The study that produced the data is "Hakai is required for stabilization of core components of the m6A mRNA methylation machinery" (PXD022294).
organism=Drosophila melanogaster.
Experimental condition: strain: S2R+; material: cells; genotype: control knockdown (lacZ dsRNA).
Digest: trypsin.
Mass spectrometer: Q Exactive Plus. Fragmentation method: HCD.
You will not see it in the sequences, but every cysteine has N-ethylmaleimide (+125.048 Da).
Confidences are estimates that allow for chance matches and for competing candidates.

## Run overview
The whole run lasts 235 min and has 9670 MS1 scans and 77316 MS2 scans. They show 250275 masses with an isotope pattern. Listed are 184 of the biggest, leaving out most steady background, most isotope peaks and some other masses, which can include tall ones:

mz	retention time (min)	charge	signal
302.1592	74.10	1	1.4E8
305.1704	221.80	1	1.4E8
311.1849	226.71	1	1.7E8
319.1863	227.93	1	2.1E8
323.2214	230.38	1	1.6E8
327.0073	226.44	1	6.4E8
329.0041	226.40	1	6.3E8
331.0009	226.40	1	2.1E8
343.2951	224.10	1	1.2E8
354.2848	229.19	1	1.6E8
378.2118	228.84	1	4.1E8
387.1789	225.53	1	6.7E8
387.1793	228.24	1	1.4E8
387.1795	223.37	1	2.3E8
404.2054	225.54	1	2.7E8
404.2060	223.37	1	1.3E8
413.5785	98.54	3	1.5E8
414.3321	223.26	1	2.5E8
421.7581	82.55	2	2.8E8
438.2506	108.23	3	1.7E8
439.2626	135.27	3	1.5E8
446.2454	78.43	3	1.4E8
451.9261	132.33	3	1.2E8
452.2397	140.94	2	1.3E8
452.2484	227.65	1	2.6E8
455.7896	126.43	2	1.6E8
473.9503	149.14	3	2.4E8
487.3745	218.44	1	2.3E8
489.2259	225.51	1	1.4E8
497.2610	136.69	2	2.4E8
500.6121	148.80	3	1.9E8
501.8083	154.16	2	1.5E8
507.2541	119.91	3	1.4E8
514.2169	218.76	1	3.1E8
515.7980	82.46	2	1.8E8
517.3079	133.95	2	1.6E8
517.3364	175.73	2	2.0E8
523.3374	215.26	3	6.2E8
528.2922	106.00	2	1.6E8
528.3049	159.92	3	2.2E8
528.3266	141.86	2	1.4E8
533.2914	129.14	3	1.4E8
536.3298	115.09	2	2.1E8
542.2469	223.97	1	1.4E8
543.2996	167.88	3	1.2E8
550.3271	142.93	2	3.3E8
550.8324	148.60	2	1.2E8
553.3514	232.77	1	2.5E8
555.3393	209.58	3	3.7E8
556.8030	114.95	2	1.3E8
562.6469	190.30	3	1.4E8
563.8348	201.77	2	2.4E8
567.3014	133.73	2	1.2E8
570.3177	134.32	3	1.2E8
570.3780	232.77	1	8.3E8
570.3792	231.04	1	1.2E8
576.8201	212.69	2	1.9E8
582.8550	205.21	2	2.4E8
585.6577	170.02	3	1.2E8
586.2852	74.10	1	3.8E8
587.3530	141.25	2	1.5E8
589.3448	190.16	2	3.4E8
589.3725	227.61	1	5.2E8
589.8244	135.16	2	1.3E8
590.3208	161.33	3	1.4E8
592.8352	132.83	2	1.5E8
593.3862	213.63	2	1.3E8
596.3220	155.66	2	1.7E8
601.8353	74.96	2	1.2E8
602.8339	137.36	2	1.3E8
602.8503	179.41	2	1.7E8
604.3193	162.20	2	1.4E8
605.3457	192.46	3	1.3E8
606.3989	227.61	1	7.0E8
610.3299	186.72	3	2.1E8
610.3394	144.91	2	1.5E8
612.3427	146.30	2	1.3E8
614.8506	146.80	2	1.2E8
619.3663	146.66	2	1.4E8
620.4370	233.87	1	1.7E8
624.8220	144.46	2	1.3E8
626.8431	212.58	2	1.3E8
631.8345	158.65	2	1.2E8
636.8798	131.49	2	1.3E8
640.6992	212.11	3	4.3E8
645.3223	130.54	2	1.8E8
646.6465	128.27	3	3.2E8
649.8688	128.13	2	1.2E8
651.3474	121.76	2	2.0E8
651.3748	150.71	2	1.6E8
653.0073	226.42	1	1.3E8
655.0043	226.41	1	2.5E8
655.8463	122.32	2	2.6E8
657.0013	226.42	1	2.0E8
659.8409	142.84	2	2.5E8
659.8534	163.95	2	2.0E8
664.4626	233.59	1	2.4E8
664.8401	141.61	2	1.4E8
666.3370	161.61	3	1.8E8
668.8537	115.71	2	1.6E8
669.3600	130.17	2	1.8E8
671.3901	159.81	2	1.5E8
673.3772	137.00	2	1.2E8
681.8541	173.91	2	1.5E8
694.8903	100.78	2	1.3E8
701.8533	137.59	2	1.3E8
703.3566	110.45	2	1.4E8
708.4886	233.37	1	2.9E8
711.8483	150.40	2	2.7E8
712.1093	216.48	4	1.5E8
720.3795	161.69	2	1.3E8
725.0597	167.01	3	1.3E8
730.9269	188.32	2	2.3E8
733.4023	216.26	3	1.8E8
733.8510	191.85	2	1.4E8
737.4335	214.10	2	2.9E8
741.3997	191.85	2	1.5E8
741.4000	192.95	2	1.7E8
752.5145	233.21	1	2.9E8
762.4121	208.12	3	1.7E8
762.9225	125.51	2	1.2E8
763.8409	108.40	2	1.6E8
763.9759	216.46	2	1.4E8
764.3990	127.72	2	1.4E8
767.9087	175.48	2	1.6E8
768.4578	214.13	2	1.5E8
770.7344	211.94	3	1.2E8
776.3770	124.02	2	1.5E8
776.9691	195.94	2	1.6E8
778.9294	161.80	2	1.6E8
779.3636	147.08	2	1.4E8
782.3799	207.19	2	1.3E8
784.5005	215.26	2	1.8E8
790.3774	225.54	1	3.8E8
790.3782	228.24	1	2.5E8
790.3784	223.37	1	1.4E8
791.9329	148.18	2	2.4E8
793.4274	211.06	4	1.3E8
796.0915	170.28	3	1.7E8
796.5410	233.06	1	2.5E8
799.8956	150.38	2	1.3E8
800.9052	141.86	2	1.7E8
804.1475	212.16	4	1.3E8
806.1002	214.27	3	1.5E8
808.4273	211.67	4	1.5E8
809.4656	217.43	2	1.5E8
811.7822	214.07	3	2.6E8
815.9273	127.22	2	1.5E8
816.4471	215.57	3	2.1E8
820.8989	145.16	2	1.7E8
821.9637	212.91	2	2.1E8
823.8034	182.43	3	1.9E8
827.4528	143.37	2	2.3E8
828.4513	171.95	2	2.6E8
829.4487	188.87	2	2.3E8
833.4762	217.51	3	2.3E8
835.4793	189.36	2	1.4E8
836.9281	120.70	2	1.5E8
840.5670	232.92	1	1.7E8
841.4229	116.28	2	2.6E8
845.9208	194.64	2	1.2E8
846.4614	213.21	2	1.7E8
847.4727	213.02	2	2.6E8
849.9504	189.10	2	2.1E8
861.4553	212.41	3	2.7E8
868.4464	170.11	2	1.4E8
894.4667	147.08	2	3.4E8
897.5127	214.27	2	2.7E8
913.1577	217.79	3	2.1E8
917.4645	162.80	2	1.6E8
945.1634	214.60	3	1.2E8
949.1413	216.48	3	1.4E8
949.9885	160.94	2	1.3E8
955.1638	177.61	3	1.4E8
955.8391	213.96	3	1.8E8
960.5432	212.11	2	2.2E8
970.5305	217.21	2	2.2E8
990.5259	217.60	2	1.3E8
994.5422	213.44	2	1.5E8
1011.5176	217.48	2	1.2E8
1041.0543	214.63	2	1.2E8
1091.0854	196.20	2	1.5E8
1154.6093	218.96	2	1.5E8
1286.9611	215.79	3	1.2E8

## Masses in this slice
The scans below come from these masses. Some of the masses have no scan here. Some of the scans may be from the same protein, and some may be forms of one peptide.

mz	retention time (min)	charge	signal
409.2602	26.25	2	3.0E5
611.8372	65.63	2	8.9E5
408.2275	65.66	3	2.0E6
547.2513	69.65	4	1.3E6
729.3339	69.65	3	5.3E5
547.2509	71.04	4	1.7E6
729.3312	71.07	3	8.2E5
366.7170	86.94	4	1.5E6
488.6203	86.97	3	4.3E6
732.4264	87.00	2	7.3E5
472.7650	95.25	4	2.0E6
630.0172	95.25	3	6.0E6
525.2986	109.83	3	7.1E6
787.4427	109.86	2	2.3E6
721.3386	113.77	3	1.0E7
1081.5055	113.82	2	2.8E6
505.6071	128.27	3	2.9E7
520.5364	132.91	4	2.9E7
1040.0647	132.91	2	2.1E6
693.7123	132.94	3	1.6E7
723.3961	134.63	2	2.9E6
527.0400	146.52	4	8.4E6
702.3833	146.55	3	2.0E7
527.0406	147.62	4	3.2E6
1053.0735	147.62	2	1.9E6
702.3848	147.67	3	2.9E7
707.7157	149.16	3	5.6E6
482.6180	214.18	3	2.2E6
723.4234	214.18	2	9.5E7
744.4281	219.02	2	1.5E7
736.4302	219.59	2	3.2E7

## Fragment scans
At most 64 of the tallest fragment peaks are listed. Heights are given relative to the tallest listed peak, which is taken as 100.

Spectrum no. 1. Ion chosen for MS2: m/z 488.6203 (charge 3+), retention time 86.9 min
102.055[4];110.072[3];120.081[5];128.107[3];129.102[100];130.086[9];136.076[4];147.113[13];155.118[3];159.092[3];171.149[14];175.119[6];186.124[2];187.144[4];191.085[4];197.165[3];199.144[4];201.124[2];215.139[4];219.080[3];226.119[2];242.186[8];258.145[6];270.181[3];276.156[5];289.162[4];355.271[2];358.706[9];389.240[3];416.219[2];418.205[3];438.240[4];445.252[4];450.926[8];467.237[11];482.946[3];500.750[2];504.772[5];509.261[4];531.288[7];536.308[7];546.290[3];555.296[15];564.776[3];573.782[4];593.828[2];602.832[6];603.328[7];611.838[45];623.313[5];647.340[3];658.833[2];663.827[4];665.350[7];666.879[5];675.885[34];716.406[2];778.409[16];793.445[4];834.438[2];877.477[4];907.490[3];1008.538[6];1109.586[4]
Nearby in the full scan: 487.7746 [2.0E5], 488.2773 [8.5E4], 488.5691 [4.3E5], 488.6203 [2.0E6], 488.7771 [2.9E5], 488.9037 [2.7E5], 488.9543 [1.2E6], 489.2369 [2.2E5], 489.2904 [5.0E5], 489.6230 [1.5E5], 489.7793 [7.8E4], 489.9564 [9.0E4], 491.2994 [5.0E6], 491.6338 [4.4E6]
Top candidate: IKLTTNKEFLEK
Match confidence: almost certain
Interpreted peaks: 147.113 [y1], 276.156 [y2], 389.240 [y3], 536.308 [y4], 665.350 [y5], 793.445 [y6], 907.490 [y7], 1008.538 [y8], 504.772 [y8++], 1109.586 [y9], 555.296 [y9++], 611.838 [y10++], 675.885 [y11++], 450.926 [y11+++], 242.186 [b2], 355.271 [b3], 129.102 [y1-H2O], 130.086 [y1-NH3], 258.145 [y2-H2O], 647.340 [y5-H2O], 546.290 [y9-H2O++], 602.832 [y10-H2O++], 603.328 [y10-NH3++], 666.879 [y11-H2O++], 270.181 [b5-H2O++], 482.946 [parent-NH3+++], 187.144 [LT-CO internal], 215.139 [LT internal], 102.055 [immonium E], 120.081 [immonium F]

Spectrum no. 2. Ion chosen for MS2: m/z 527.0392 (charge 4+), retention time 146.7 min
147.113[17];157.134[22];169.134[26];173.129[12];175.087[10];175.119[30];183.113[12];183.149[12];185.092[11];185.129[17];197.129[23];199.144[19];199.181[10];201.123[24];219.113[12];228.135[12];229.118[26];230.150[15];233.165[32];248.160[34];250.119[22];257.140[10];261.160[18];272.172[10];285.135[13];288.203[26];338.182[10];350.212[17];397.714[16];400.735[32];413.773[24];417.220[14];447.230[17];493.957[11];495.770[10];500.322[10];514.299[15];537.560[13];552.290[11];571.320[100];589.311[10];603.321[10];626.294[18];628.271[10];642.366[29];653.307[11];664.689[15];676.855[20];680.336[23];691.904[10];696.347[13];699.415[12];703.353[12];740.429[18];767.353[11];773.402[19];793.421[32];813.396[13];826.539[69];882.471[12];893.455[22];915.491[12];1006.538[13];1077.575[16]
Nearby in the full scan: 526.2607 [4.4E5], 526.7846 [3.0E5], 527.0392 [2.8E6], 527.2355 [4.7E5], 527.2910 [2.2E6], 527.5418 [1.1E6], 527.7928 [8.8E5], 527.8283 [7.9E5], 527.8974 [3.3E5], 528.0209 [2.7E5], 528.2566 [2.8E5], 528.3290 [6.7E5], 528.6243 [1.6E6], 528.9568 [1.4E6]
Top candidate: [+26.0157]-LGYEHPVAIALDTKGPEIR
Match confidence: highly likely
Interpreted peaks: 175.119 [y1], 288.203 [y2], 514.299 [y4], 571.320 [y5], 699.415 [y6], 350.212 [y6++], 400.735 [y7++], 915.491 [y8], 642.366 [y12++], 691.904 [y13++], 740.429 [y14++], 493.957 [y14+++], 197.129 [b2], 626.294 [b5], 893.455 [b8], 447.230 [b8++], 1006.538 [b9], 1077.575 [b10], 169.134 [a2]

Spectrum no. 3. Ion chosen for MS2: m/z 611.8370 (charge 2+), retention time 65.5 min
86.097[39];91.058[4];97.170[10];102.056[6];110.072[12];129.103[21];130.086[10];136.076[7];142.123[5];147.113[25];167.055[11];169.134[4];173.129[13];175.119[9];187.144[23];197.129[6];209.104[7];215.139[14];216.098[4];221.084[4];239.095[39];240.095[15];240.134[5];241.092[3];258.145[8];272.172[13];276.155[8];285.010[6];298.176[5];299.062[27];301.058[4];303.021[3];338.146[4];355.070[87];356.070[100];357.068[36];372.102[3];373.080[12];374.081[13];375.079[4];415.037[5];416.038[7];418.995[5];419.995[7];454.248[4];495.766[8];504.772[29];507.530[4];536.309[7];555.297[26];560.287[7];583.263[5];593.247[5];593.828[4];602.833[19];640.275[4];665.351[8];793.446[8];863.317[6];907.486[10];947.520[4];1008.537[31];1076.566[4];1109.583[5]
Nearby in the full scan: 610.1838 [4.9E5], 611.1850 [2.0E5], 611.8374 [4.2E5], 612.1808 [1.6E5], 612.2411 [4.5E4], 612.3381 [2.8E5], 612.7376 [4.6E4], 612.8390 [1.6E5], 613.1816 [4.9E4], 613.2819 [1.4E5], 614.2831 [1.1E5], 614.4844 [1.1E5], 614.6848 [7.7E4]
Compared with scan 1, this peptide measures about 241.18 Da lighter. Recurring here: scan 1's y4, y5, y6, y7, y8, y8++, y9 and y9++.
Top candidate: LTTNKEFLEK
Match confidence: almost certain
Interpreted peaks: 147.113 [y1], 276.155 [y2], 536.309 [y4], 665.351 [y5], 793.446 [y6], 907.486 [y7], 454.248 [y7++], 1008.537 [y8], 504.772 [y8++], 1109.583 [y9], 555.297 [y9++], 215.139 [b2], 947.520 [b8], 1076.566 [b9], 129.103 [y1-H2O], 130.086 [y1-NH3], 258.145 [y2-H2O], 495.766 [y8-H2O++], 197.129 [b2-H2O], 298.176 [b3-H2O], 187.144 [a2], 602.833 [parent-H2O++], 86.097 [immonium L/I], 102.056 [immonium E]

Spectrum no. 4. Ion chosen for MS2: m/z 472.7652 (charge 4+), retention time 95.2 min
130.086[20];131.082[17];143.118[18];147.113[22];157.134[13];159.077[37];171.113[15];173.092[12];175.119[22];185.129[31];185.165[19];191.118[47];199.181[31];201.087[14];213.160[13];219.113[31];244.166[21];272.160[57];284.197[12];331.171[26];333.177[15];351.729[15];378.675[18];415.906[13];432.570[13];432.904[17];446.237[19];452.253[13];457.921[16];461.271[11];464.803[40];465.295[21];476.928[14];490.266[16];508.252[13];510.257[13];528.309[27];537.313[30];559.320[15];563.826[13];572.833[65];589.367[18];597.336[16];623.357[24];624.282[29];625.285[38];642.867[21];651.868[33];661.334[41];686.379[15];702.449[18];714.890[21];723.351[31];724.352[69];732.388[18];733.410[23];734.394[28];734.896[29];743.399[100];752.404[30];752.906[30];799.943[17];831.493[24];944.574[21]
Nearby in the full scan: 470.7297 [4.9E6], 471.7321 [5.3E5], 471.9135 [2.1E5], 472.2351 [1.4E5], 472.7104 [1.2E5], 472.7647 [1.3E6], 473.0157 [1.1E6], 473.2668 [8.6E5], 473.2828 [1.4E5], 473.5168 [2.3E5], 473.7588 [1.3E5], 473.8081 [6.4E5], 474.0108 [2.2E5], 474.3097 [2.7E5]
Top candidate: TGLIGGSGTAEIELKKGEK
Match confidence: almost certain
Interpreted peaks: 147.113 [y1], 333.177 [y3], 461.271 [y4], 589.367 [y5], 702.449 [y6], 351.729 [y6++], 831.493 [y7], 944.574 [y8], 537.313 [y9++], 572.833 [y10++], 623.357 [y11++], 415.906 [y11+++], 651.868 [y12++], 752.404 [y15++], 159.077 [b2], 272.160 [b3], 130.086 [y1-NH3], 528.309 [y9-H2O++], 563.826 [y10-H2O++], 642.867 [y12-H2O++], 686.379 [y13-H2O++], 714.890 [y14-H2O++], 743.399 [y15-H2O++], 799.943 [y16-H2O++], 131.082 [a2], 244.166 [a3], 143.118 [GL-CO internal], 171.113 [GL internal], 173.092 [TA internal], 201.087 [AE internal], 284.197 [GLI internal], 752.906 [y15++ isotope]

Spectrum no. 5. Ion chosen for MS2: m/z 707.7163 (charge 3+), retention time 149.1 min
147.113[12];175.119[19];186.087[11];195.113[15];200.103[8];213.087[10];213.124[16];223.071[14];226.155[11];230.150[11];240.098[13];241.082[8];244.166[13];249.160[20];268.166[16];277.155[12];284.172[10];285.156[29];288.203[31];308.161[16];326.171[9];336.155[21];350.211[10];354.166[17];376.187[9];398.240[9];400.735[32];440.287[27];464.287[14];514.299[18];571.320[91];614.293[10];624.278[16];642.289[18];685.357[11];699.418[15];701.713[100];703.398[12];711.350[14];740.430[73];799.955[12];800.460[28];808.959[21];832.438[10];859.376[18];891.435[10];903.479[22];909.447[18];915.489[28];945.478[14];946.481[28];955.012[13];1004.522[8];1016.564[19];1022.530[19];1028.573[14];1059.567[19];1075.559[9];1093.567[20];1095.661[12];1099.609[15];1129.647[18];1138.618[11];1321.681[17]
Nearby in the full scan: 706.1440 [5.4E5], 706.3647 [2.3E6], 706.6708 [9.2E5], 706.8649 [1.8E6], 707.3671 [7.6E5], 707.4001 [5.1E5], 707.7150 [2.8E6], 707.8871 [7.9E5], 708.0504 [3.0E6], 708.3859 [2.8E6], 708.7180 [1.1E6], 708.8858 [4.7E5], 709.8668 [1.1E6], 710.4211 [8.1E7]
Relative to scan 2, this peptide measures about 16.00 Da heavier. Recurring here: scan 2's y2, y4, y5, y6, y6++, y7++, y8 and y14++. Moved by the same mass: that scan's b2 to 213.124, b5 to 642.289, b8 to 909.447, b9 to 1022.530, b10 to 1093.567.
Top candidate: [+42.0106]-LGYEHPVAIALDTKGPEIR
Match confidence: more likely than not
Interpreted peaks: 175.119 [y1], 288.203 [y2], 514.299 [y4], 571.320 [y5], 699.418 [y6], 350.211 [y6++], 800.460 [y7], 400.735 [y7++], 915.489 [y8], 1028.573 [y9], 1099.609 [y10], 740.430 [y14++], 808.959 [y15++], 955.012 [y17++], 213.124 [b2], 376.187 [b3], 642.289 [b5], 909.447 [b8], 1022.530 [b9], 1093.567 [b10], 1321.681 [b12], 277.155 [y5-H2O++], 799.955 [y15-H2O++], 195.113 [b2-H2O], 624.278 [b5-H2O], 891.435 [b8-H2O], 1004.522 [b9-H2O], 1075.559 [b10-H2O], 614.293 [a5], 701.713 [parent-H2O+++], 230.150 [TK internal], 268.166 [PVA internal]

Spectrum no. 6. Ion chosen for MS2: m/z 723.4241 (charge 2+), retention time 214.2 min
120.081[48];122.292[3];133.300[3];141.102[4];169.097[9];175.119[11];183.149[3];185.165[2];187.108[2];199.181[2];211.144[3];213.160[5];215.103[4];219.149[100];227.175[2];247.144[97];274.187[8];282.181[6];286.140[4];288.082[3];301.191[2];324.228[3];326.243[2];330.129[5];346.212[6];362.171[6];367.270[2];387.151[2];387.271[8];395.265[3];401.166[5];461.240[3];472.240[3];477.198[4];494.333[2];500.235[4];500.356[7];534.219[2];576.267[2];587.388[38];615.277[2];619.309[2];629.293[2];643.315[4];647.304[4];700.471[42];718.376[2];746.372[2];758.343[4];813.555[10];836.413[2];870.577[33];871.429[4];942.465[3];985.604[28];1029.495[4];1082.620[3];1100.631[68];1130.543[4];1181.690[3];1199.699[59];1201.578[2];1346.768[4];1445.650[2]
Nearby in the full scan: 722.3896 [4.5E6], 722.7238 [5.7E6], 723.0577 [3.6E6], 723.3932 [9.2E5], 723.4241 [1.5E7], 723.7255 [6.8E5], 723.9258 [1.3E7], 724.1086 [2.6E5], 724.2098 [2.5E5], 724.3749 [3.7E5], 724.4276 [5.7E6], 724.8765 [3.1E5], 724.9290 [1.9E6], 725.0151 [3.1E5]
Top candidate: VFVDDGLISLIVR
Match confidence: almost certain
Interpreted peaks: 175.119 [y1], 274.187 [y2], 387.271 [y3], 500.356 [y4], 587.388 [y5], 700.471 [y6], 813.555 [y7], 870.577 [y8], 985.604 [y9], 1100.631 [y10], 1199.699 [y11], 1346.768 [y12], 247.144 [b2], 346.212 [b3], 461.240 [b4], 576.267 [b5], 746.372 [b7], 1082.620 [y10-H2O], 1181.690 [y11-H2O], 615.277 [b6-H2O], 219.149 [a2], 718.376 [a7], 185.165 [IV-CO internal], 187.108 [VD-CO internal], 199.181 [LI-CO internal], 213.160 [IV internal], 215.103 [VD internal], 227.175 [LI internal], 286.140 [DGL internal], 288.082 [DDG internal], 326.243 [LIV internal], 330.129 [VDD internal], 362.171 [FVD internal], 387.151 [VDDG internal], 401.166 [DDGL internal], 477.198 [FVDD internal], 120.081 [immonium F]

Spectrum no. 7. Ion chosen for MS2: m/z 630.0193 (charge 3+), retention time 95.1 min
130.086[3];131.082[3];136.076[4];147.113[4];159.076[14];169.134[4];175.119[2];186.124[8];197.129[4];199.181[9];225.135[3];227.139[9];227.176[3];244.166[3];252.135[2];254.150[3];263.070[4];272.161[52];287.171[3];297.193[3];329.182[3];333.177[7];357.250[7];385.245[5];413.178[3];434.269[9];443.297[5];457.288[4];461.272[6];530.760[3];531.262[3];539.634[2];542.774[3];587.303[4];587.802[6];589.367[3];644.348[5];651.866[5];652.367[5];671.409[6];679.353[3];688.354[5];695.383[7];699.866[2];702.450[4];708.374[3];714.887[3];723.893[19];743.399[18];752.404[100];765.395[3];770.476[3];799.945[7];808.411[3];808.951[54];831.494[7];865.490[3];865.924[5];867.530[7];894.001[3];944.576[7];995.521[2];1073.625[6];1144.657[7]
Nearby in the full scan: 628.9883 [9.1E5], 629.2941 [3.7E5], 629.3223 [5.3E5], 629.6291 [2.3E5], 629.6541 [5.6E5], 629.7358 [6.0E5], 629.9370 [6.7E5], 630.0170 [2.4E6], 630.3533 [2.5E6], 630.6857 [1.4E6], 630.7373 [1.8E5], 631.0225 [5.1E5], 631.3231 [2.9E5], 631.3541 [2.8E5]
The same neutral mass as scan 4, at another charge and at about the same time. The peaks in common include that scan's y3, y4, y5, y6, y7, y8, y12++ and y15++.
Top candidate: TGLIGGSGTAEIELKKGEK
Match confidence: almost certain
Interpreted peaks: 147.113 [y1], 333.177 [y3], 461.272 [y4], 589.367 [y5], 702.450 [y6], 831.494 [y7], 944.576 [y8], 1073.625 [y9], 1144.657 [y10], 651.866 [y12++], 695.383 [y13++], 723.893 [y14++], 752.404 [y15++], 808.951 [y16++], 539.634 [y16+++], 865.490 [y17++], 894.001 [y18++], 159.076 [b2], 272.161 [b3], 385.245 [b4], 130.086 [y1-NH3], 714.887 [y14-H2O++], 743.399 [y15-H2O++], 799.945 [y16-H2O++], 254.150 [b3-H2O], 131.082 [a2], 244.166 [a3], 357.250 [a4], 186.124 [KG internal], 199.181 [LI-CO internal], 227.176 [LI internal], 652.367 [y12++ isotope]

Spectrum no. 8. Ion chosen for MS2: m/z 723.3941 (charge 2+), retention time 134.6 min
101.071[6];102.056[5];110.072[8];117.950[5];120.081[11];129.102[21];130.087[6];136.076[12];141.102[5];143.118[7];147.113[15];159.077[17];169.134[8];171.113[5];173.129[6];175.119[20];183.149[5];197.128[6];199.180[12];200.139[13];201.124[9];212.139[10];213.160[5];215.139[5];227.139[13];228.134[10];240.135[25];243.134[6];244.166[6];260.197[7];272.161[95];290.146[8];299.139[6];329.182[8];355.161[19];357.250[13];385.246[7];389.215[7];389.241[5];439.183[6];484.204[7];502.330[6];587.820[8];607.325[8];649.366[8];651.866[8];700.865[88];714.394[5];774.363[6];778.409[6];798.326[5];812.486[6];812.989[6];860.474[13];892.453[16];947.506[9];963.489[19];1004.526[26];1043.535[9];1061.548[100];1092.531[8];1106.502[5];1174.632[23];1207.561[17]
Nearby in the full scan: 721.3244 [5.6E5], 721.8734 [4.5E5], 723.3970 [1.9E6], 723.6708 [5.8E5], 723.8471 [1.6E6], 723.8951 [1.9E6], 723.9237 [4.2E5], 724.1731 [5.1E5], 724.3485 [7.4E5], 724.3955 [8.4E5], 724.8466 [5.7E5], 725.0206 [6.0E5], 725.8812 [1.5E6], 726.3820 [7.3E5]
Relative to scan 4, this peptide measures about 442.26 Da lighter. Shared peaks include scan 4's b2, b3 and y1. Moved by the same mass: scan 4's y6 to 260.197 (y2 here), y7 to 389.241 (y3 here).
Top candidate: TGLIGGSGTAEIELK
Match confidence: almost certain
Interpreted peaks: 147.113 [y1], 260.197 [y2], 389.241 [y3], 860.474 [y8], 947.506 [y9], 1004.526 [y10], 1061.548 [y11], 1174.632 [y12], 587.820 [y12++], 159.077 [b2], 272.161 [b3], 385.246 [b4], 129.102 [y1-H2O], 130.087 [y1-NH3], 1043.535 [y11-H2O], 244.166 [a3], 357.250 [a4], 714.394 [parent-H2O++], 143.118 [GL-CO internal], 171.113 [GL internal], 215.139 [EI-CO internal], 228.134 [IGG internal], 243.134 [EI internal], 102.056 [immonium E]

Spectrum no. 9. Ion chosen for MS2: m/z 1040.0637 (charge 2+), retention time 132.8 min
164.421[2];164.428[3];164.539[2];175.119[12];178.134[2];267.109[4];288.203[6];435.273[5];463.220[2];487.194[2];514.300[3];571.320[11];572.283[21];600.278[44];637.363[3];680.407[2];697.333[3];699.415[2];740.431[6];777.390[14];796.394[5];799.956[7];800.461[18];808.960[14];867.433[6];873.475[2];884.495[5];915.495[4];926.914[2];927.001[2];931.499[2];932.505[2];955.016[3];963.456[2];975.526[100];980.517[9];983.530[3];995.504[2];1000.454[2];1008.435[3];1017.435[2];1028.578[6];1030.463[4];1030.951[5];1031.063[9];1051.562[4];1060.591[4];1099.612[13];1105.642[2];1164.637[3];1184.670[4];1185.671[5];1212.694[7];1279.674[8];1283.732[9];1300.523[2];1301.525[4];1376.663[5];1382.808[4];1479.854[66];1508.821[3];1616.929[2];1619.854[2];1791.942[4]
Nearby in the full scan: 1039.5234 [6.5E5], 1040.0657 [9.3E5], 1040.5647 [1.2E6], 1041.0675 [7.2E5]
Against scan 2, the neutral mass is about 26.01 Da lighter. The peaks in common include that scan's y1, y2, y4, y5, y6, y8 and y14++. Moved by the same mass: scan 2's b5 to 600.278, b8 to 867.433, b9 to 980.517, b10 to 1051.562.
Top candidate: LGYEHPVAIALDTKGPEIR
Match confidence: almost certain
Interpreted peaks: 175.119 [y1], 288.203 [y2], 514.300 [y4], 571.320 [y5], 699.415 [y6], 800.461 [y7], 915.495 [y8], 1028.578 [y9], 1099.612 [y10], 1212.694 [y11], 1283.732 [y12], 1382.808 [y13], 1479.854 [y14], 740.431 [y14++], 1616.929 [y15], 808.960 [y15++], 873.475 [y16++], 955.016 [y17++], 983.530 [y18++], 463.220 [b4], 600.278 [b5], 697.333 [b6], 796.394 [b7], 867.433 [b8], 980.517 [b9], 1051.562 [b10], 1164.637 [b11], 1279.674 [b12], 1508.821 [b14], 1791.942 [b17], 799.956 [y15-H2O++], 572.283 [a5], 1031.063 [parent-H2O++], 267.109 [EH internal], 487.194 [GYEH internal]

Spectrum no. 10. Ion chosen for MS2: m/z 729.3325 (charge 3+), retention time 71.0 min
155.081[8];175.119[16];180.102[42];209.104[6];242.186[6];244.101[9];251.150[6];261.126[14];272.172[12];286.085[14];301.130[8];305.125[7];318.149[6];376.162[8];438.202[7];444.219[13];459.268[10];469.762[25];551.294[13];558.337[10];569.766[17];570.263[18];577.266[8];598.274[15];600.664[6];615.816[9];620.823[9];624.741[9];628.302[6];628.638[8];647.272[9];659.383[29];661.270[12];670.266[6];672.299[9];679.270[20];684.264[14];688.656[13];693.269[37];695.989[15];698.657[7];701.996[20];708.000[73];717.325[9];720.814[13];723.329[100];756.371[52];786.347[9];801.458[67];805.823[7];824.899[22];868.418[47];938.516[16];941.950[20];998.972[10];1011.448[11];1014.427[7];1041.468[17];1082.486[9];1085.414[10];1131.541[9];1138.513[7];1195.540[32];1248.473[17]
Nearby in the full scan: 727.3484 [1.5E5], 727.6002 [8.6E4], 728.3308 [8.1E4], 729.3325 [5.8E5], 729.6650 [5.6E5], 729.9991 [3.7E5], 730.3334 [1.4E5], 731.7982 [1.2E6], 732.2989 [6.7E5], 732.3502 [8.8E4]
Top candidate: [+42.0106]-M[+15.9949]NFSHGSHEYHAATVANVR
Match confidence: highly likely
Interpreted peaks: 175.119 [y1], 459.268 [y4], 558.337 [y5], 659.383 [y6], 801.458 [y8], 938.516 [y9], 469.762 [y9++], 551.294 [y10++], 615.816 [y11++], 756.371 [y14++], 824.899 [y15++], 868.418 [y16++], 941.950 [y17++], 628.302 [y17+++], 998.972 [y18++], 1085.414 [b9], 1248.473 [b10], 624.741 [b10++], 693.269 [b11++], 286.085 [b2-H2O], 684.264 [b11-H2O++], 805.823 [b14-H2O++], 708.000 [parent-CH4SO+++], 723.329 [parent-H2O+++], 209.104 [HA internal], 301.130 [YH internal], 628.638 [y17+++ isotope]

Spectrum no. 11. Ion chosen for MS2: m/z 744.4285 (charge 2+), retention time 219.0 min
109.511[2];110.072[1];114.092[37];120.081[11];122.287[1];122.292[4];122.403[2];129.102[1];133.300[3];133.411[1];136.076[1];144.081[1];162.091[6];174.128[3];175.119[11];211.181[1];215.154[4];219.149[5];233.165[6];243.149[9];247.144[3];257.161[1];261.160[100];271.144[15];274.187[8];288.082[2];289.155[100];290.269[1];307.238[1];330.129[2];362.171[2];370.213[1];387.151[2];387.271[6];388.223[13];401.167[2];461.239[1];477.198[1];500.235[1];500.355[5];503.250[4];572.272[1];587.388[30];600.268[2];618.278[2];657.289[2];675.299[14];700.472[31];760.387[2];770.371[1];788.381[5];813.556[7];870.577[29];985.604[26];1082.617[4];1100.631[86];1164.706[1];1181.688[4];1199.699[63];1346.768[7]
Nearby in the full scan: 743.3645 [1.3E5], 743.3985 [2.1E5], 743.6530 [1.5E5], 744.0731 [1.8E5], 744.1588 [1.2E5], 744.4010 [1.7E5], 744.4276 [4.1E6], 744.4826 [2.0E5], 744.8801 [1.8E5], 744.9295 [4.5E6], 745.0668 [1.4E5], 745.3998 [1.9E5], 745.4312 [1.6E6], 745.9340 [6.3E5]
Against scan 6, the neutral mass is about 42.01 Da heavier. Recurring here: that scan's y5, y6, y7, y8, y9, y10, y11 and y12. Moved by the same mass: that scan's b2 to 289.155, b3 to 388.223, b4 to 503.250, b5 to 618.278, b7 to 788.381.
Top candidate: [+42.0106]-VFVDDGLISLIVR
Match confidence: more likely than not
Interpreted peaks: 175.119 [y1], 274.187 [y2], 387.271 [y3], 500.355 [y4], 587.388 [y5], 700.472 [y6], 813.556 [y7], 870.577 [y8], 985.604 [y9], 1100.631 [y10], 1199.699 [y11], 1346.768 [y12], 289.155 [b2], 388.223 [b3], 503.250 [b4], 618.278 [b5], 675.299 [b6], 788.381 [b7], 257.161 [y2-NH3], 1082.617 [y10-H2O], 1181.688 [y11-H2O], 271.144 [b2-H2O], 370.213 [b3-H2O], 600.268 [b5-H2O], 657.289 [b6-H2O], 770.371 [b7-H2O], 114.092 [a1], 261.160 [a2], 760.387 [a7], 219.149 [FV-CO internal], 247.144 [FV internal], 288.082 [DDG internal], 330.129 [VDD internal], 362.171 [FVD internal], 387.151 [VDDG internal], 401.167 [DDGL internal], 477.198 [FVDD internal], 120.081 [immonium F]

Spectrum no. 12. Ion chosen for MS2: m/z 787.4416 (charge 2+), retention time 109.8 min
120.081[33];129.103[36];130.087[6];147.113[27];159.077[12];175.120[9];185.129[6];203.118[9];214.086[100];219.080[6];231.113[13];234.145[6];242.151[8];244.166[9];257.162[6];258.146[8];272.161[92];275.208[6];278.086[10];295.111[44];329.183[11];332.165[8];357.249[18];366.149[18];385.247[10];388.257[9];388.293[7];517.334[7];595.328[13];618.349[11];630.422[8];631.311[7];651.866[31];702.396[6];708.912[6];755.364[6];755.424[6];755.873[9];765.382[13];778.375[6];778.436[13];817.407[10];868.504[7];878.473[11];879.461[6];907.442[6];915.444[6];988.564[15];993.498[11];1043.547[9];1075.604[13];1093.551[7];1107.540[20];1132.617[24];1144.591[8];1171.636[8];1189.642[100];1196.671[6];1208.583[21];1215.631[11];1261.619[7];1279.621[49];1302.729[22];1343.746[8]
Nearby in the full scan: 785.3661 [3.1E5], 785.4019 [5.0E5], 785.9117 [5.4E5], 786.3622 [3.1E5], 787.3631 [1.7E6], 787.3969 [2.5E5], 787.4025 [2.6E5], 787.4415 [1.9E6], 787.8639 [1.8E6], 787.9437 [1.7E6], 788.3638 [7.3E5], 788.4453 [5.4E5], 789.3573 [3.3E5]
Relative to scan 8, this peptide measures about 128.10 Da heavier. Recurring here: that scan's b2, b3, b4 and y1. Moved by the same mass: scan 8's y2 to 388.293 (y3 here), y3 to 517.334 (y4 here), y8 to 988.564 (y9 here), y9 to 1075.604 (y10 here), y10 to 1132.617 (y11 here).
Top candidate: TGLIGGSGTAEIELKK
Match confidence: almost certain
Interpreted peaks: 147.113 [y1], 275.208 [y2], 388.293 [y3], 517.334 [y4], 630.422 [y5], 988.564 [y9], 1075.604 [y10], 1132.617 [y11], 1189.642 [y12], 595.328 [y12++], 1302.729 [y13], 651.866 [y13++], 159.077 [b2], 272.161 [b3], 385.247 [b4], 129.103 [y1-H2O], 130.087 [y1-NH3], 1171.636 [y12-H2O], 244.166 [a3], 357.249 [a4], 778.436 [parent-H2O++]
Probably co-isolated: FM[+15.9949]ATNDLM[+15.9949]TELQK, 2+, precursor 787.36. Ions: 295.111 [b2], 366.149 [b3], 388.257 [y3], 618.349 [y5], 765.382 [y6], 878.473 [y7], 993.498 [y8], 1107.540 [y9], 1208.583 [y10], 1279.621 [y11]

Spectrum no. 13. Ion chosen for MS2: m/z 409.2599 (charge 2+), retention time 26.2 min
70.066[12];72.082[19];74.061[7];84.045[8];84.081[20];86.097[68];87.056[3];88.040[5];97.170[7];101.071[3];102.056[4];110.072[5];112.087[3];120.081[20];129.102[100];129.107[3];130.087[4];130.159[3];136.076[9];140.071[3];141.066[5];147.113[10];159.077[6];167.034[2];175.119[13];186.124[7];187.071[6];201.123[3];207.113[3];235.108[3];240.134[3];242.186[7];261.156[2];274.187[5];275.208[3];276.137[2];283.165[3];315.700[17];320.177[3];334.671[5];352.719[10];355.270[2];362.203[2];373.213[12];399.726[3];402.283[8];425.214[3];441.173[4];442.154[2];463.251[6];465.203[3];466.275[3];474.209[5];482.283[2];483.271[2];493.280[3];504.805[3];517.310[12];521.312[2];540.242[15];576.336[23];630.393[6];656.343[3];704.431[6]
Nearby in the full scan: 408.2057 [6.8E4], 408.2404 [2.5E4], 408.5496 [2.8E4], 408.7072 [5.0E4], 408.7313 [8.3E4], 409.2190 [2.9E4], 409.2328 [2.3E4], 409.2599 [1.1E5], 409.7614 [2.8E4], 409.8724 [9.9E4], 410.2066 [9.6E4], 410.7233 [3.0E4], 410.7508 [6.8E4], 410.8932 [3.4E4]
Compared with scan 1, this peptide measures about 646.33 Da lighter. Shared peaks include that scan's b2, b3 and y1. Moved by the same mass, divided by the ion's charge: that scan's y7 to 261.156 (y2 here), y8 to 362.203 (y3 here), y9 to 463.251 (y4 here), y11++ to 352.719 (y6++ here).
Top candidate: IKLTTNK
Match confidence: highly likely
Interpreted peaks: 147.113 [y1], 261.156 [y2], 362.203 [y3], 463.251 [y4], 576.336 [y5], 704.431 [y6], 352.719 [y6++], 242.186 [b2], 355.270 [b3], 129.102 [y1-H2O], 130.087 [y1-NH3], 74.061 [immonium T], 84.081 [immonium K-NH3], 86.097 [immonium L/I], 87.056 [immonium N]

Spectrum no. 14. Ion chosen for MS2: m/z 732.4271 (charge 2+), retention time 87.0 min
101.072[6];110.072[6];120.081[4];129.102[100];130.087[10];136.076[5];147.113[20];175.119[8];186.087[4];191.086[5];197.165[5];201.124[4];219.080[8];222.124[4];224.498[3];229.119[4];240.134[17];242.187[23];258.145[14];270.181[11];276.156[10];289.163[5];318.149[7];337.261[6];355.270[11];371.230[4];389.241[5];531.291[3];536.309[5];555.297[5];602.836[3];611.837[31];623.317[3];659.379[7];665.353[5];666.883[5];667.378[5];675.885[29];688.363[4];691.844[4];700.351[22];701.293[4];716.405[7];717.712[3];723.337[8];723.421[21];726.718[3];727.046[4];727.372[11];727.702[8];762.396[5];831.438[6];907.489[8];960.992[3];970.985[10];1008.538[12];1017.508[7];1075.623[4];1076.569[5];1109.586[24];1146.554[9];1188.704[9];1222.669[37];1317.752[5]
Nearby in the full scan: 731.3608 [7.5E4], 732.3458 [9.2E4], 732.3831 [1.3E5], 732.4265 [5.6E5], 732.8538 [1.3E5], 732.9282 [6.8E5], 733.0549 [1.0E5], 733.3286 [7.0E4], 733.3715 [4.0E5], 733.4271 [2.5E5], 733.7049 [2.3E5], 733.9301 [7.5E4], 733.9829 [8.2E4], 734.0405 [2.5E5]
Same neutral mass as scan 1, at another charge and at about the same time. The peaks in common include that scan's y4, y5, y7, y8, y9, y9++, y10++ and y11++.
Top candidate: IKLTTNKEFLEK
Match confidence: almost certain
Interpreted peaks: 147.113 [y1], 276.156 [y2], 389.241 [y3], 536.309 [y4], 665.353 [y5], 907.489 [y7], 1008.538 [y8], 1109.586 [y9], 555.297 [y9++], 1222.669 [y10], 611.837 [y10++], 675.885 [y11++], 242.187 [b2], 355.270 [b3], 1075.623 [b9], 1188.704 [b10], 1317.752 [b11], 659.379 [b11++], 129.102 [y1-H2O], 130.087 [y1-NH3], 258.145 [y2-H2O], 371.230 [y3-H2O], 602.836 [y10-H2O++], 666.883 [y11-H2O++], 667.378 [y11-NH3++], 337.261 [b3-H2O], 723.421 [parent-H2O++], 120.081 [immonium F]

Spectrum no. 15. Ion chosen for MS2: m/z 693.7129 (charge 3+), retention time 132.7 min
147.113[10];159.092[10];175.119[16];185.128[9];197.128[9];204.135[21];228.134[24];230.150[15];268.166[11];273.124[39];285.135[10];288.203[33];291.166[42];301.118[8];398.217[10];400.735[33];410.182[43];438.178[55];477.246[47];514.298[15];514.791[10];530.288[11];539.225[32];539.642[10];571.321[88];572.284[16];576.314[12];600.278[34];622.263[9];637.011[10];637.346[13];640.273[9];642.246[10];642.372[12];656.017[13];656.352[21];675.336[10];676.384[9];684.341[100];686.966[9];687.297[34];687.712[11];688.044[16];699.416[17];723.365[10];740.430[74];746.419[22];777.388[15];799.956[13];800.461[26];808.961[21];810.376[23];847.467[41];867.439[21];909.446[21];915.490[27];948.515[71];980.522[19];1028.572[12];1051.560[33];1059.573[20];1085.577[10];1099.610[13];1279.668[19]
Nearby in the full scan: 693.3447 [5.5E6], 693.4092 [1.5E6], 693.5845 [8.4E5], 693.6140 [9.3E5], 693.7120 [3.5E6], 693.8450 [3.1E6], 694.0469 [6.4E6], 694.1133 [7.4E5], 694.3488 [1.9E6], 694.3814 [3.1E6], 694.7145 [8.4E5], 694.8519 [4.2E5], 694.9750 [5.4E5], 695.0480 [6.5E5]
The same neutral mass as scan 9, at another charge and at about the same time. The peaks in common include that scan's y5, y6, y7, y8, y9, y10, y14++ and y15++.
Top candidate: LGYEHPVAIALDTKGPEIR
Match confidence: almost certain
Interpreted peaks: 175.119 [y1], 288.203 [y2], 514.298 [y4], 571.321 [y5], 699.416 [y6], 800.461 [y7], 400.735 [y7++], 915.490 [y8], 1028.572 [y9], 514.791 [y9++], 1099.610 [y10], 642.372 [y12++], 740.430 [y14++], 808.961 [y15++], 637.011 [y17+++], 656.017 [y18+++], 600.278 [b5], 867.439 [b8], 980.522 [b9], 1051.560 [b10], 1279.668 [b12], 799.956 [y15-H2O++], 572.284 [a5], 687.712 [parent-H2O+++], 688.044 [parent-NH3+++], 268.166 [PVA internal], 637.346 [y17+++ isotope], 656.352 [y18+++ isotope]

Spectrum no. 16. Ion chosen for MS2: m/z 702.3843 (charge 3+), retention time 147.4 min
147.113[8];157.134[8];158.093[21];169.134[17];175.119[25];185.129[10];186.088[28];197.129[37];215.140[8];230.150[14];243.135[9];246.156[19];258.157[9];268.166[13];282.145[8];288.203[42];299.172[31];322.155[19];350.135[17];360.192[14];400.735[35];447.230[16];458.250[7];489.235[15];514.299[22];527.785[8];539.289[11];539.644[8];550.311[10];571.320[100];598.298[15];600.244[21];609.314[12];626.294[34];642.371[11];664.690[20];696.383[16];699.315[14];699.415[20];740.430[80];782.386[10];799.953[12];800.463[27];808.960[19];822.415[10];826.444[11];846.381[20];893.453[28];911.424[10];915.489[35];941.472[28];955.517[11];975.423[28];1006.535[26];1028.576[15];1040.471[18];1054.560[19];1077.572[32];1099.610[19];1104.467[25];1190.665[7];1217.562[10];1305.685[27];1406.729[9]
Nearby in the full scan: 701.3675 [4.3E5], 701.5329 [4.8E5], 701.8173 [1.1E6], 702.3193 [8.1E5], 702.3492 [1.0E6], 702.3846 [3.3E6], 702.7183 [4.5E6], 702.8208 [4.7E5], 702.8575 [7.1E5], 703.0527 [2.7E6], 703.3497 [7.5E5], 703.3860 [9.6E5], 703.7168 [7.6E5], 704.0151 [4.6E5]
The same neutral mass as scan 2, at another charge. Shared peaks include scan 2's y2, y4, y5, y6, y7++, y8, y12++ and y14++.
Top candidate: [+26.0157]-LGYEHPVAIALDTKGPEIR
Match confidence: highly likely
Interpreted peaks: 175.119 [y1], 288.203 [y2], 514.299 [y4], 571.320 [y5], 699.415 [y6], 800.463 [y7], 400.735 [y7++], 915.489 [y8], 458.250 [y8++], 1028.576 [y9], 1099.610 [y10], 550.311 [y10++], 642.371 [y12++], 740.430 [y14++], 808.960 [y15++], 197.129 [b2], 360.192 [b3], 489.235 [b4], 626.294 [b5], 822.415 [b7], 893.453 [b8], 447.230 [b8++], 1006.535 [b9], 1077.572 [b10], 539.289 [b10++], 1190.665 [b11], 1305.685 [b12], 1406.729 [b13], 158.093 [y1-NH3], 799.953 [y15-H2O++], 169.134 [a2], 598.298 [a5], 696.383 [parent-H2O+++], 157.134 [AI-CO internal], 185.129 [AI internal], 215.140 [EI-CO internal], 230.150 [TK internal], 243.135 [EI internal], 268.166 [PVA internal], 350.135 [GYE internal]

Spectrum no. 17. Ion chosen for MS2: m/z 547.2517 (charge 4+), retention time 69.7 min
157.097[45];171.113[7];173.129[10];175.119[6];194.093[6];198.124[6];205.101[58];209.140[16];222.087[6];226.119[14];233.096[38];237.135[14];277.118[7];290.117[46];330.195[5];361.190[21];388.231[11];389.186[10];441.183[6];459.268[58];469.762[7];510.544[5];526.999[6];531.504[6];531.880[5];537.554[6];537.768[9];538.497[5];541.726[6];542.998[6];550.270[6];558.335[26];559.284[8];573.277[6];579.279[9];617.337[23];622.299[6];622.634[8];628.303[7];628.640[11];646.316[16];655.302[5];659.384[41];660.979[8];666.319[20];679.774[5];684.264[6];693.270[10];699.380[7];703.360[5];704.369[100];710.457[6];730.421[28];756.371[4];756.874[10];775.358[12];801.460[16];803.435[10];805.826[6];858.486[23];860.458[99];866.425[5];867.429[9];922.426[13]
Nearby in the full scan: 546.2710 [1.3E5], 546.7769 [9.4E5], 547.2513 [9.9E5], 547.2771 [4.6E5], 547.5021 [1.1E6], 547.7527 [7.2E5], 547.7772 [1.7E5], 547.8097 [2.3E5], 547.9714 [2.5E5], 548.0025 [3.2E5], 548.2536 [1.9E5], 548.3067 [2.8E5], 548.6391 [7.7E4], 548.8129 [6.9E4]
Same neutral mass as scan 10, at another charge. Recurring here: that scan's y1, y4, y5, y6, y8, y9++, y14++ and y17+++.
Top candidate: [+42.0106]-M[+15.9949]NFSHGSHEYHAATVANVR
Match confidence: more likely than not
Interpreted peaks: 175.119 [y1], 388.231 [y3], 459.268 [y4], 558.335 [y5], 659.384 [y6], 330.195 [y6++], 730.421 [y7], 801.460 [y8], 469.762 [y9++], 756.371 [y14++], 550.270 [y15+++], 579.279 [y16+++], 628.303 [y17+++], 666.319 [y18+++], 693.270 [b11++], 684.264 [b11-H2O++], 805.826 [b14-H2O++], 542.998 [parent-NH3++++], 628.640 [y17+++ isotope]

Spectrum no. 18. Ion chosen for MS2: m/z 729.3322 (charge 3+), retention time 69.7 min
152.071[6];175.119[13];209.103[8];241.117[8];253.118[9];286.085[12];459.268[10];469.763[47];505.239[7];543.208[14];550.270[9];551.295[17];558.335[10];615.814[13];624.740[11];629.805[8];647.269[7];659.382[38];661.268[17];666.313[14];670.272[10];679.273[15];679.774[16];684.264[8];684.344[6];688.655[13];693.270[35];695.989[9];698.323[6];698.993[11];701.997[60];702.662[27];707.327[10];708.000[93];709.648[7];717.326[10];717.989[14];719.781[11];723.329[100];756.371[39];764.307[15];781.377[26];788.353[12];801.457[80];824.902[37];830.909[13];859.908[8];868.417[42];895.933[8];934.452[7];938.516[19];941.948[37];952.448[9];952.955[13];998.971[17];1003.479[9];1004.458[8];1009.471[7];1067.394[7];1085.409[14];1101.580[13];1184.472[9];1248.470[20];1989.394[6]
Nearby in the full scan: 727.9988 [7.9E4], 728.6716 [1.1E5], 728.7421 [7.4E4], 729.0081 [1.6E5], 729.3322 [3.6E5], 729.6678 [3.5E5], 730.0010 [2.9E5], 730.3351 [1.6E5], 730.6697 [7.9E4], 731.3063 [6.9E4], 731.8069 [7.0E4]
Same precursor as scan 10. Recurring here: that scan's y9++, y10++, y11++, y14++, y15++, y16++, y17++ and y18++.
Top candidate: [+42.0106]-M[+15.9949]NFSHGSHEYHAATVANVR
Match confidence: highly likely
Interpreted peaks: 175.119 [y1], 459.268 [y4], 558.335 [y5], 659.382 [y6], 801.457 [y8], 938.516 [y9], 469.763 [y9++], 1101.580 [y10], 551.295 [y10++], 615.814 [y11++], 684.344 [y12++], 756.371 [y14++], 824.902 [y15++], 868.417 [y16++], 941.948 [y17++], 998.971 [y18++], 666.313 [y18+++], 1085.409 [b9], 543.208 [b9++], 1248.470 [b10], 624.740 [b10++], 693.270 [b11++], 764.307 [b13++], 859.908 [y16-NH3++], 286.085 [b2-H2O], 1067.394 [b9-H2O], 1184.472 [b10-CH4SO], 684.264 [b11-H2O++], 719.781 [b12-H2O++], 708.000 [parent-CH4SO+++], 723.329 [parent-H2O+++], 209.103 [HA internal]

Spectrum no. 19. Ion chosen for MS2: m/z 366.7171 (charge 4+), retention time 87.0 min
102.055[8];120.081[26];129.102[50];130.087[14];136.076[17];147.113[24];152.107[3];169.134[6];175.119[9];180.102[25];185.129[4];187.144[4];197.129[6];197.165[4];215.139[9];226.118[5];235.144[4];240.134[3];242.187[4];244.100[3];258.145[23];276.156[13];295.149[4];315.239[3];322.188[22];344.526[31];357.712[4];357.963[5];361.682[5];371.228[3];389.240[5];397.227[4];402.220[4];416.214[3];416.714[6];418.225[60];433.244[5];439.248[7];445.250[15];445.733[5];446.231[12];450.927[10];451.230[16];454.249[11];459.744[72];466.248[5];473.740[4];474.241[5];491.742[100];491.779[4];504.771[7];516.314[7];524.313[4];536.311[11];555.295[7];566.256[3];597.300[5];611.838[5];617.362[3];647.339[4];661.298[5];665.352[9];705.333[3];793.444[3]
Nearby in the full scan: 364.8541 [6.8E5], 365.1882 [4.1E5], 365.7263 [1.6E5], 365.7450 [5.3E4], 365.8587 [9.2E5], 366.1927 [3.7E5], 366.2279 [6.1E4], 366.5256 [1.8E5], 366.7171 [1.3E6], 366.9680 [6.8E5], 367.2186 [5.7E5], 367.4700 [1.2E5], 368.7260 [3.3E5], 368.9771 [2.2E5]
The same neutral mass as scan 1, at another charge and at about the same time. The peaks in common include that scan's y3, y4, y5, y6, y8++, y9++, y10++ and y11+++.
Top candidate: IKLTTNKEFLEK
Match confidence: almost certain
Interpreted peaks: 147.113 [y1], 276.156 [y2], 389.240 [y3], 536.311 [y4], 665.352 [y5], 793.444 [y6], 397.227 [y6++], 454.249 [y7++], 504.771 [y8++], 555.295 [y9++], 611.838 [y10++], 450.927 [y11+++], 242.187 [b2], 129.102 [y1-H2O], 130.087 [y1-NH3], 258.145 [y2-H2O], 371.228 [y3-H2O], 647.339 [y5-H2O], 445.733 [y7-NH3++], 169.134 [b3-H2O++], 102.055 [immonium E], 120.081 [immonium F]

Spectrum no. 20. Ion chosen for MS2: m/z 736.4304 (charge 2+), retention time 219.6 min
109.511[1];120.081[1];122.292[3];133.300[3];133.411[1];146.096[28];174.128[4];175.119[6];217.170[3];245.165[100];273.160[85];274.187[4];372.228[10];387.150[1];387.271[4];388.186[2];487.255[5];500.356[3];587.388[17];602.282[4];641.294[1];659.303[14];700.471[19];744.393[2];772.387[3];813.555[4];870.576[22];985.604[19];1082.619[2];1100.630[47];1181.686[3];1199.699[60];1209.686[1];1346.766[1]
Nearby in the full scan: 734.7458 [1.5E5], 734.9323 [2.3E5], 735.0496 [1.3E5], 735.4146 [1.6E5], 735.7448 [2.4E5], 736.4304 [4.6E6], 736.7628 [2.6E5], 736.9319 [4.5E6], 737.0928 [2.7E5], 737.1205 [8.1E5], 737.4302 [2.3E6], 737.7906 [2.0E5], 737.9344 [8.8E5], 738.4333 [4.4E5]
Against scan 6, the neutral mass is about 26.01 Da heavier. The peaks in common include scan 6's y5, y6, y7, y8, y9, y10, y11 and y12. Shifted by that mass: that scan's b2 to 273.160, b3 to 372.228, b4 to 487.255, b5 to 602.282, b7 to 772.387.
Top candidate: [+26.0157]-VFVDDGLISLIVR
Match confidence: highly likely
Interpreted peaks: 175.119 [y1], 274.187 [y2], 387.271 [y3], 500.356 [y4], 587.388 [y5], 700.471 [y6], 813.555 [y7], 870.576 [y8], 985.604 [y9], 1100.630 [y10], 1199.699 [y11], 1346.766 [y12], 273.160 [b2], 372.228 [b3], 487.255 [b4], 602.282 [b5], 659.303 [b6], 772.387 [b7], 1082.619 [y10-H2O], 1181.686 [y11-H2O], 641.294 [b6-H2O], 245.165 [a2], 744.393 [a7], 387.150 [VDDG internal], 120.081 [immonium F]

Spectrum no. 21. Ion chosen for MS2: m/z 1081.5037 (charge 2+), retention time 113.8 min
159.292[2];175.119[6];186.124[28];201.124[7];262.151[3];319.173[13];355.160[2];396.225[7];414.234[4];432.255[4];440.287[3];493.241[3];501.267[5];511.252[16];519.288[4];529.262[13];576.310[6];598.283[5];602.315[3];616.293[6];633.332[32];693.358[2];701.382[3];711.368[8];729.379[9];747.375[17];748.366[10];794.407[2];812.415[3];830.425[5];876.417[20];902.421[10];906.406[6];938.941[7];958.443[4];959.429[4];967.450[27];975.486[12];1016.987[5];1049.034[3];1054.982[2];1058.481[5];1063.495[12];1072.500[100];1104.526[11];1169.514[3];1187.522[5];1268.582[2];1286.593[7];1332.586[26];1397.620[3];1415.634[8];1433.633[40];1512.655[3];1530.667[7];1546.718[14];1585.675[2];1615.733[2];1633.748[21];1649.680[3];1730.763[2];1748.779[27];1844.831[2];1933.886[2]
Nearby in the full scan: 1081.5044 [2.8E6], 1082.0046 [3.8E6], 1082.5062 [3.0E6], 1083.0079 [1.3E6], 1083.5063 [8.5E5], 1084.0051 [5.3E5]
Top candidate: EVGKDSLTCEVENGGSLGSR
Match confidence: almost certain
Interpreted peaks: 175.119 [y1], 262.151 [y2], 319.173 [y3], 432.255 [y4], 519.288 [y5], 576.310 [y6], 633.332 [y7], 747.375 [y8], 876.417 [y9], 975.486 [y10], 1104.526 [y11], 1332.586 [y12], 1433.633 [y13], 1546.718 [y14], 1633.748 [y15], 1748.779 [y16], 938.941 [y17++], 1933.886 [y18], 967.450 [y18++], 1016.987 [y19++], 414.234 [b4], 529.262 [b5], 616.293 [b6], 729.379 [b7], 830.425 [b8], 1058.481 [b9], 1187.522 [b10], 1286.593 [b11], 1415.634 [b12], 1730.763 [b16], 1615.733 [y15-H2O], 396.225 [b4-H2O], 511.252 [b5-H2O], 598.283 [b6-H2O], 711.368 [b7-H2O], 812.415 [b8-H2O], 1169.514 [b10-H2O], 1268.582 [b11-H2O], 1397.620 [b12-H2O], 1512.655 [b13-NH3], 201.124 [a2], 501.267 [a5], 701.382 [a7], 1072.500 [parent-H2O++], 186.124 [GK internal]

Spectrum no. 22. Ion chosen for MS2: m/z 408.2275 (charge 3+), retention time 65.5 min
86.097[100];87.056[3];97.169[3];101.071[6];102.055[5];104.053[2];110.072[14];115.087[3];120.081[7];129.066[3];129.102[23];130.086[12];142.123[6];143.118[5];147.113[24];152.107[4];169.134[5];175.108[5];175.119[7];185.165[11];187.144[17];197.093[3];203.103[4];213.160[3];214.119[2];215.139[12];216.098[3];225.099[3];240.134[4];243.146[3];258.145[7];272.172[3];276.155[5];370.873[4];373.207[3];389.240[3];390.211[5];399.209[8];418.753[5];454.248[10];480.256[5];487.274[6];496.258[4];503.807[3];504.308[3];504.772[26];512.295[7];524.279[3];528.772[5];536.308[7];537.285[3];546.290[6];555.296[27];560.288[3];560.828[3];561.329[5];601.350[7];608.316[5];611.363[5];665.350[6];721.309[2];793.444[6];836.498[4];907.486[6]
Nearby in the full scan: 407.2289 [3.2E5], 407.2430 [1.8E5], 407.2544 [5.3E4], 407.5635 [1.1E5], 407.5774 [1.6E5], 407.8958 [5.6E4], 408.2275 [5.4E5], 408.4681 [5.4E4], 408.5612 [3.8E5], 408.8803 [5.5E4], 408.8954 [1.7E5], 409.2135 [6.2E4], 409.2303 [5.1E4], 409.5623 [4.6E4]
The same neutral mass as scan 3, at another charge and at about the same time. Shared peaks include that scan's y2, y4, y5, y6, y7, y7++, y8++ and y9++.
Top candidate: LTTNKEFLEK
Match confidence: almost certain
Interpreted peaks: 147.113 [y1], 276.155 [y2], 389.240 [y3], 536.308 [y4], 665.350 [y5], 793.444 [y6], 907.486 [y7], 454.248 [y7++], 504.772 [y8++], 555.296 [y9++], 215.139 [b2], 129.102 [y1-H2O], 130.086 [y1-NH3], 258.145 [y2-H2O], 496.258 [y8-NH3++], 546.290 [y9-H2O++], 187.144 [a2], 175.108 [TT-CO internal], 203.103 [TT internal], 216.098 [TN internal], 243.146 [NK internal], 86.097 [immonium L/I], 87.056 [immonium N], 102.055 [immonium E], 120.081 [immonium F]

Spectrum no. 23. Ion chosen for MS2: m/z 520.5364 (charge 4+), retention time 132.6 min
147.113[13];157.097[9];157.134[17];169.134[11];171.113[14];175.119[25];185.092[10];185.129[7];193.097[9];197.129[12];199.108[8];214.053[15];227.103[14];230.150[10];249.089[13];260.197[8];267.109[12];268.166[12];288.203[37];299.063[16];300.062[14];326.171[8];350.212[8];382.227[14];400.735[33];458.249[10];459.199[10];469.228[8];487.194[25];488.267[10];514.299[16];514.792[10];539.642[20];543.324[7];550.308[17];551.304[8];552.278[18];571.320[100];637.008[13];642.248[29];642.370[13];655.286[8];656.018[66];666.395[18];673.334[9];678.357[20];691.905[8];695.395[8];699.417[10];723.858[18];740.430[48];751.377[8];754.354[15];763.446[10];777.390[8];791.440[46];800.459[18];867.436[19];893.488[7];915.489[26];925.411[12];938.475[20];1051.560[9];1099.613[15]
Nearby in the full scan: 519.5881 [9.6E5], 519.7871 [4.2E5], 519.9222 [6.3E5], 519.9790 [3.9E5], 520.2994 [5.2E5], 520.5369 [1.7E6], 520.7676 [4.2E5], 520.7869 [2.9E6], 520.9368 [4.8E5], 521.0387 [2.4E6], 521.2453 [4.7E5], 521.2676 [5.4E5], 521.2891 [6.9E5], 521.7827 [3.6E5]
Same neutral mass as scan 15, in a different charge state and at about the same time. Shared peaks include that scan's y7++, y8, y9++, y10, y12++, y14++, y17+++ and y18+++.
Top candidate: LGYEHPVAIALDTKGPEIR
Match confidence: almost certain
Interpreted peaks: 175.119 [y1], 288.203 [y2], 514.299 [y4], 571.320 [y5], 699.417 [y6], 350.212 [y6++], 800.459 [y7], 400.735 [y7++], 915.489 [y8], 458.249 [y8++], 514.792 [y9++], 1099.613 [y10], 550.308 [y10++], 642.370 [y12++], 691.905 [y13++], 740.430 [y14++], 539.642 [y15+++], 637.008 [y17+++], 656.018 [y18+++], 171.113 [b2], 867.436 [b8], 1051.560 [b10], 157.134 [AI-CO internal], 169.134 [PV-CO internal], 185.129 [AI internal], 197.129 [PV internal], 199.108 [PE-CO internal], 227.103 [PE internal], 230.150 [TK internal], 267.109 [EH internal], 268.166 [PVA internal], 487.194 [GYEH internal]

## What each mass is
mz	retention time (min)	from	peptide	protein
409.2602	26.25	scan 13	IKLTTNK	Pyk
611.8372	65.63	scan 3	LTTNKEFLEK	Pyk
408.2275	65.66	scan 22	LTTNKEFLEK	Pyk
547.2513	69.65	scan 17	[+42.0106]-M[+15.9949]NFSHGSHEYHAATVANVR (uncertain)	Pyk, if the peptide is right
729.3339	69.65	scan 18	[+42.0106]-M[+15.9949]NFSHGSHEYHAATVANVR	Pyk
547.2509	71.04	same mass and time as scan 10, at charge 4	[+42.0106]-M[+15.9949]NFSHGSHEYHAATVANVR	Pyk
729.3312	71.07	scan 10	[+42.0106]-M[+15.9949]NFSHGSHEYHAATVANVR	Pyk
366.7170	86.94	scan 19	IKLTTNKEFLEK	Pyk
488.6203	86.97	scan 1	IKLTTNKEFLEK	Pyk
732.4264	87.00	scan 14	IKLTTNKEFLEK	Pyk
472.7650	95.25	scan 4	TGLIGGSGTAEIELKKGEK	Pyk
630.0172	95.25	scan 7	TGLIGGSGTAEIELKKGEK	Pyk
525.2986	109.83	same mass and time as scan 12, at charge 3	TGLIGGSGTAEIELKK	Pyk
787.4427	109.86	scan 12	TGLIGGSGTAEIELKK	Pyk
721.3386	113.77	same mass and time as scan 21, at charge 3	EVGKDSLTCEVENGGSLGSR	Pyk
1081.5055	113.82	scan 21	EVGKDSLTCEVENGGSLGSR	Pyk
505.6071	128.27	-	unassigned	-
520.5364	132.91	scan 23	LGYEHPVAIALDTKGPEIR	Pyk
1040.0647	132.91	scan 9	LGYEHPVAIALDTKGPEIR	Pyk
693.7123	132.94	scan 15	LGYEHPVAIALDTKGPEIR	Pyk
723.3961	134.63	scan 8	TGLIGGSGTAEIELK	Pyk
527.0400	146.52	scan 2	[+26.0157]-LGYEHPVAIALDTKGPEIR	Pyk
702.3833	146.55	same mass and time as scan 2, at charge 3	[+26.0157]-LGYEHPVAIALDTKGPEIR	Pyk
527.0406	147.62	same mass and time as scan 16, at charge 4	[+26.0157]-LGYEHPVAIALDTKGPEIR	Pyk
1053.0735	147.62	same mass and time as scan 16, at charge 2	[+26.0157]-LGYEHPVAIALDTKGPEIR	Pyk
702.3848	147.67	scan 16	[+26.0157]-LGYEHPVAIALDTKGPEIR	Pyk
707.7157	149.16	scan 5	[+42.0106]-LGYEHPVAIALDTKGPEIR (uncertain)	Pyk, if the peptide is right
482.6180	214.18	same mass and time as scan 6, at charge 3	VFVDDGLISLIVR	Pyk
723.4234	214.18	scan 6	VFVDDGLISLIVR	Pyk
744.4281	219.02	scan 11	[+42.0106]-VFVDDGLISLIVR (uncertain)	Pyk, if the peptide is right
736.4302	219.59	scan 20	[+26.0157]-VFVDDGLISLIVR	Pyk

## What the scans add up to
- Scans 1, 2, 3, 4, 6, 7, 8, 9, 10, 12, 13, 14, 15, 16, 18, 19, 20, 21, 22 and 23: 10 peptides of Pyruvate kinase (Pyk, O62619). These scans cover residues 77-95, 105-154 and 177-209 of its 533 residues. Scans 5, 11 and 17 may belong here too.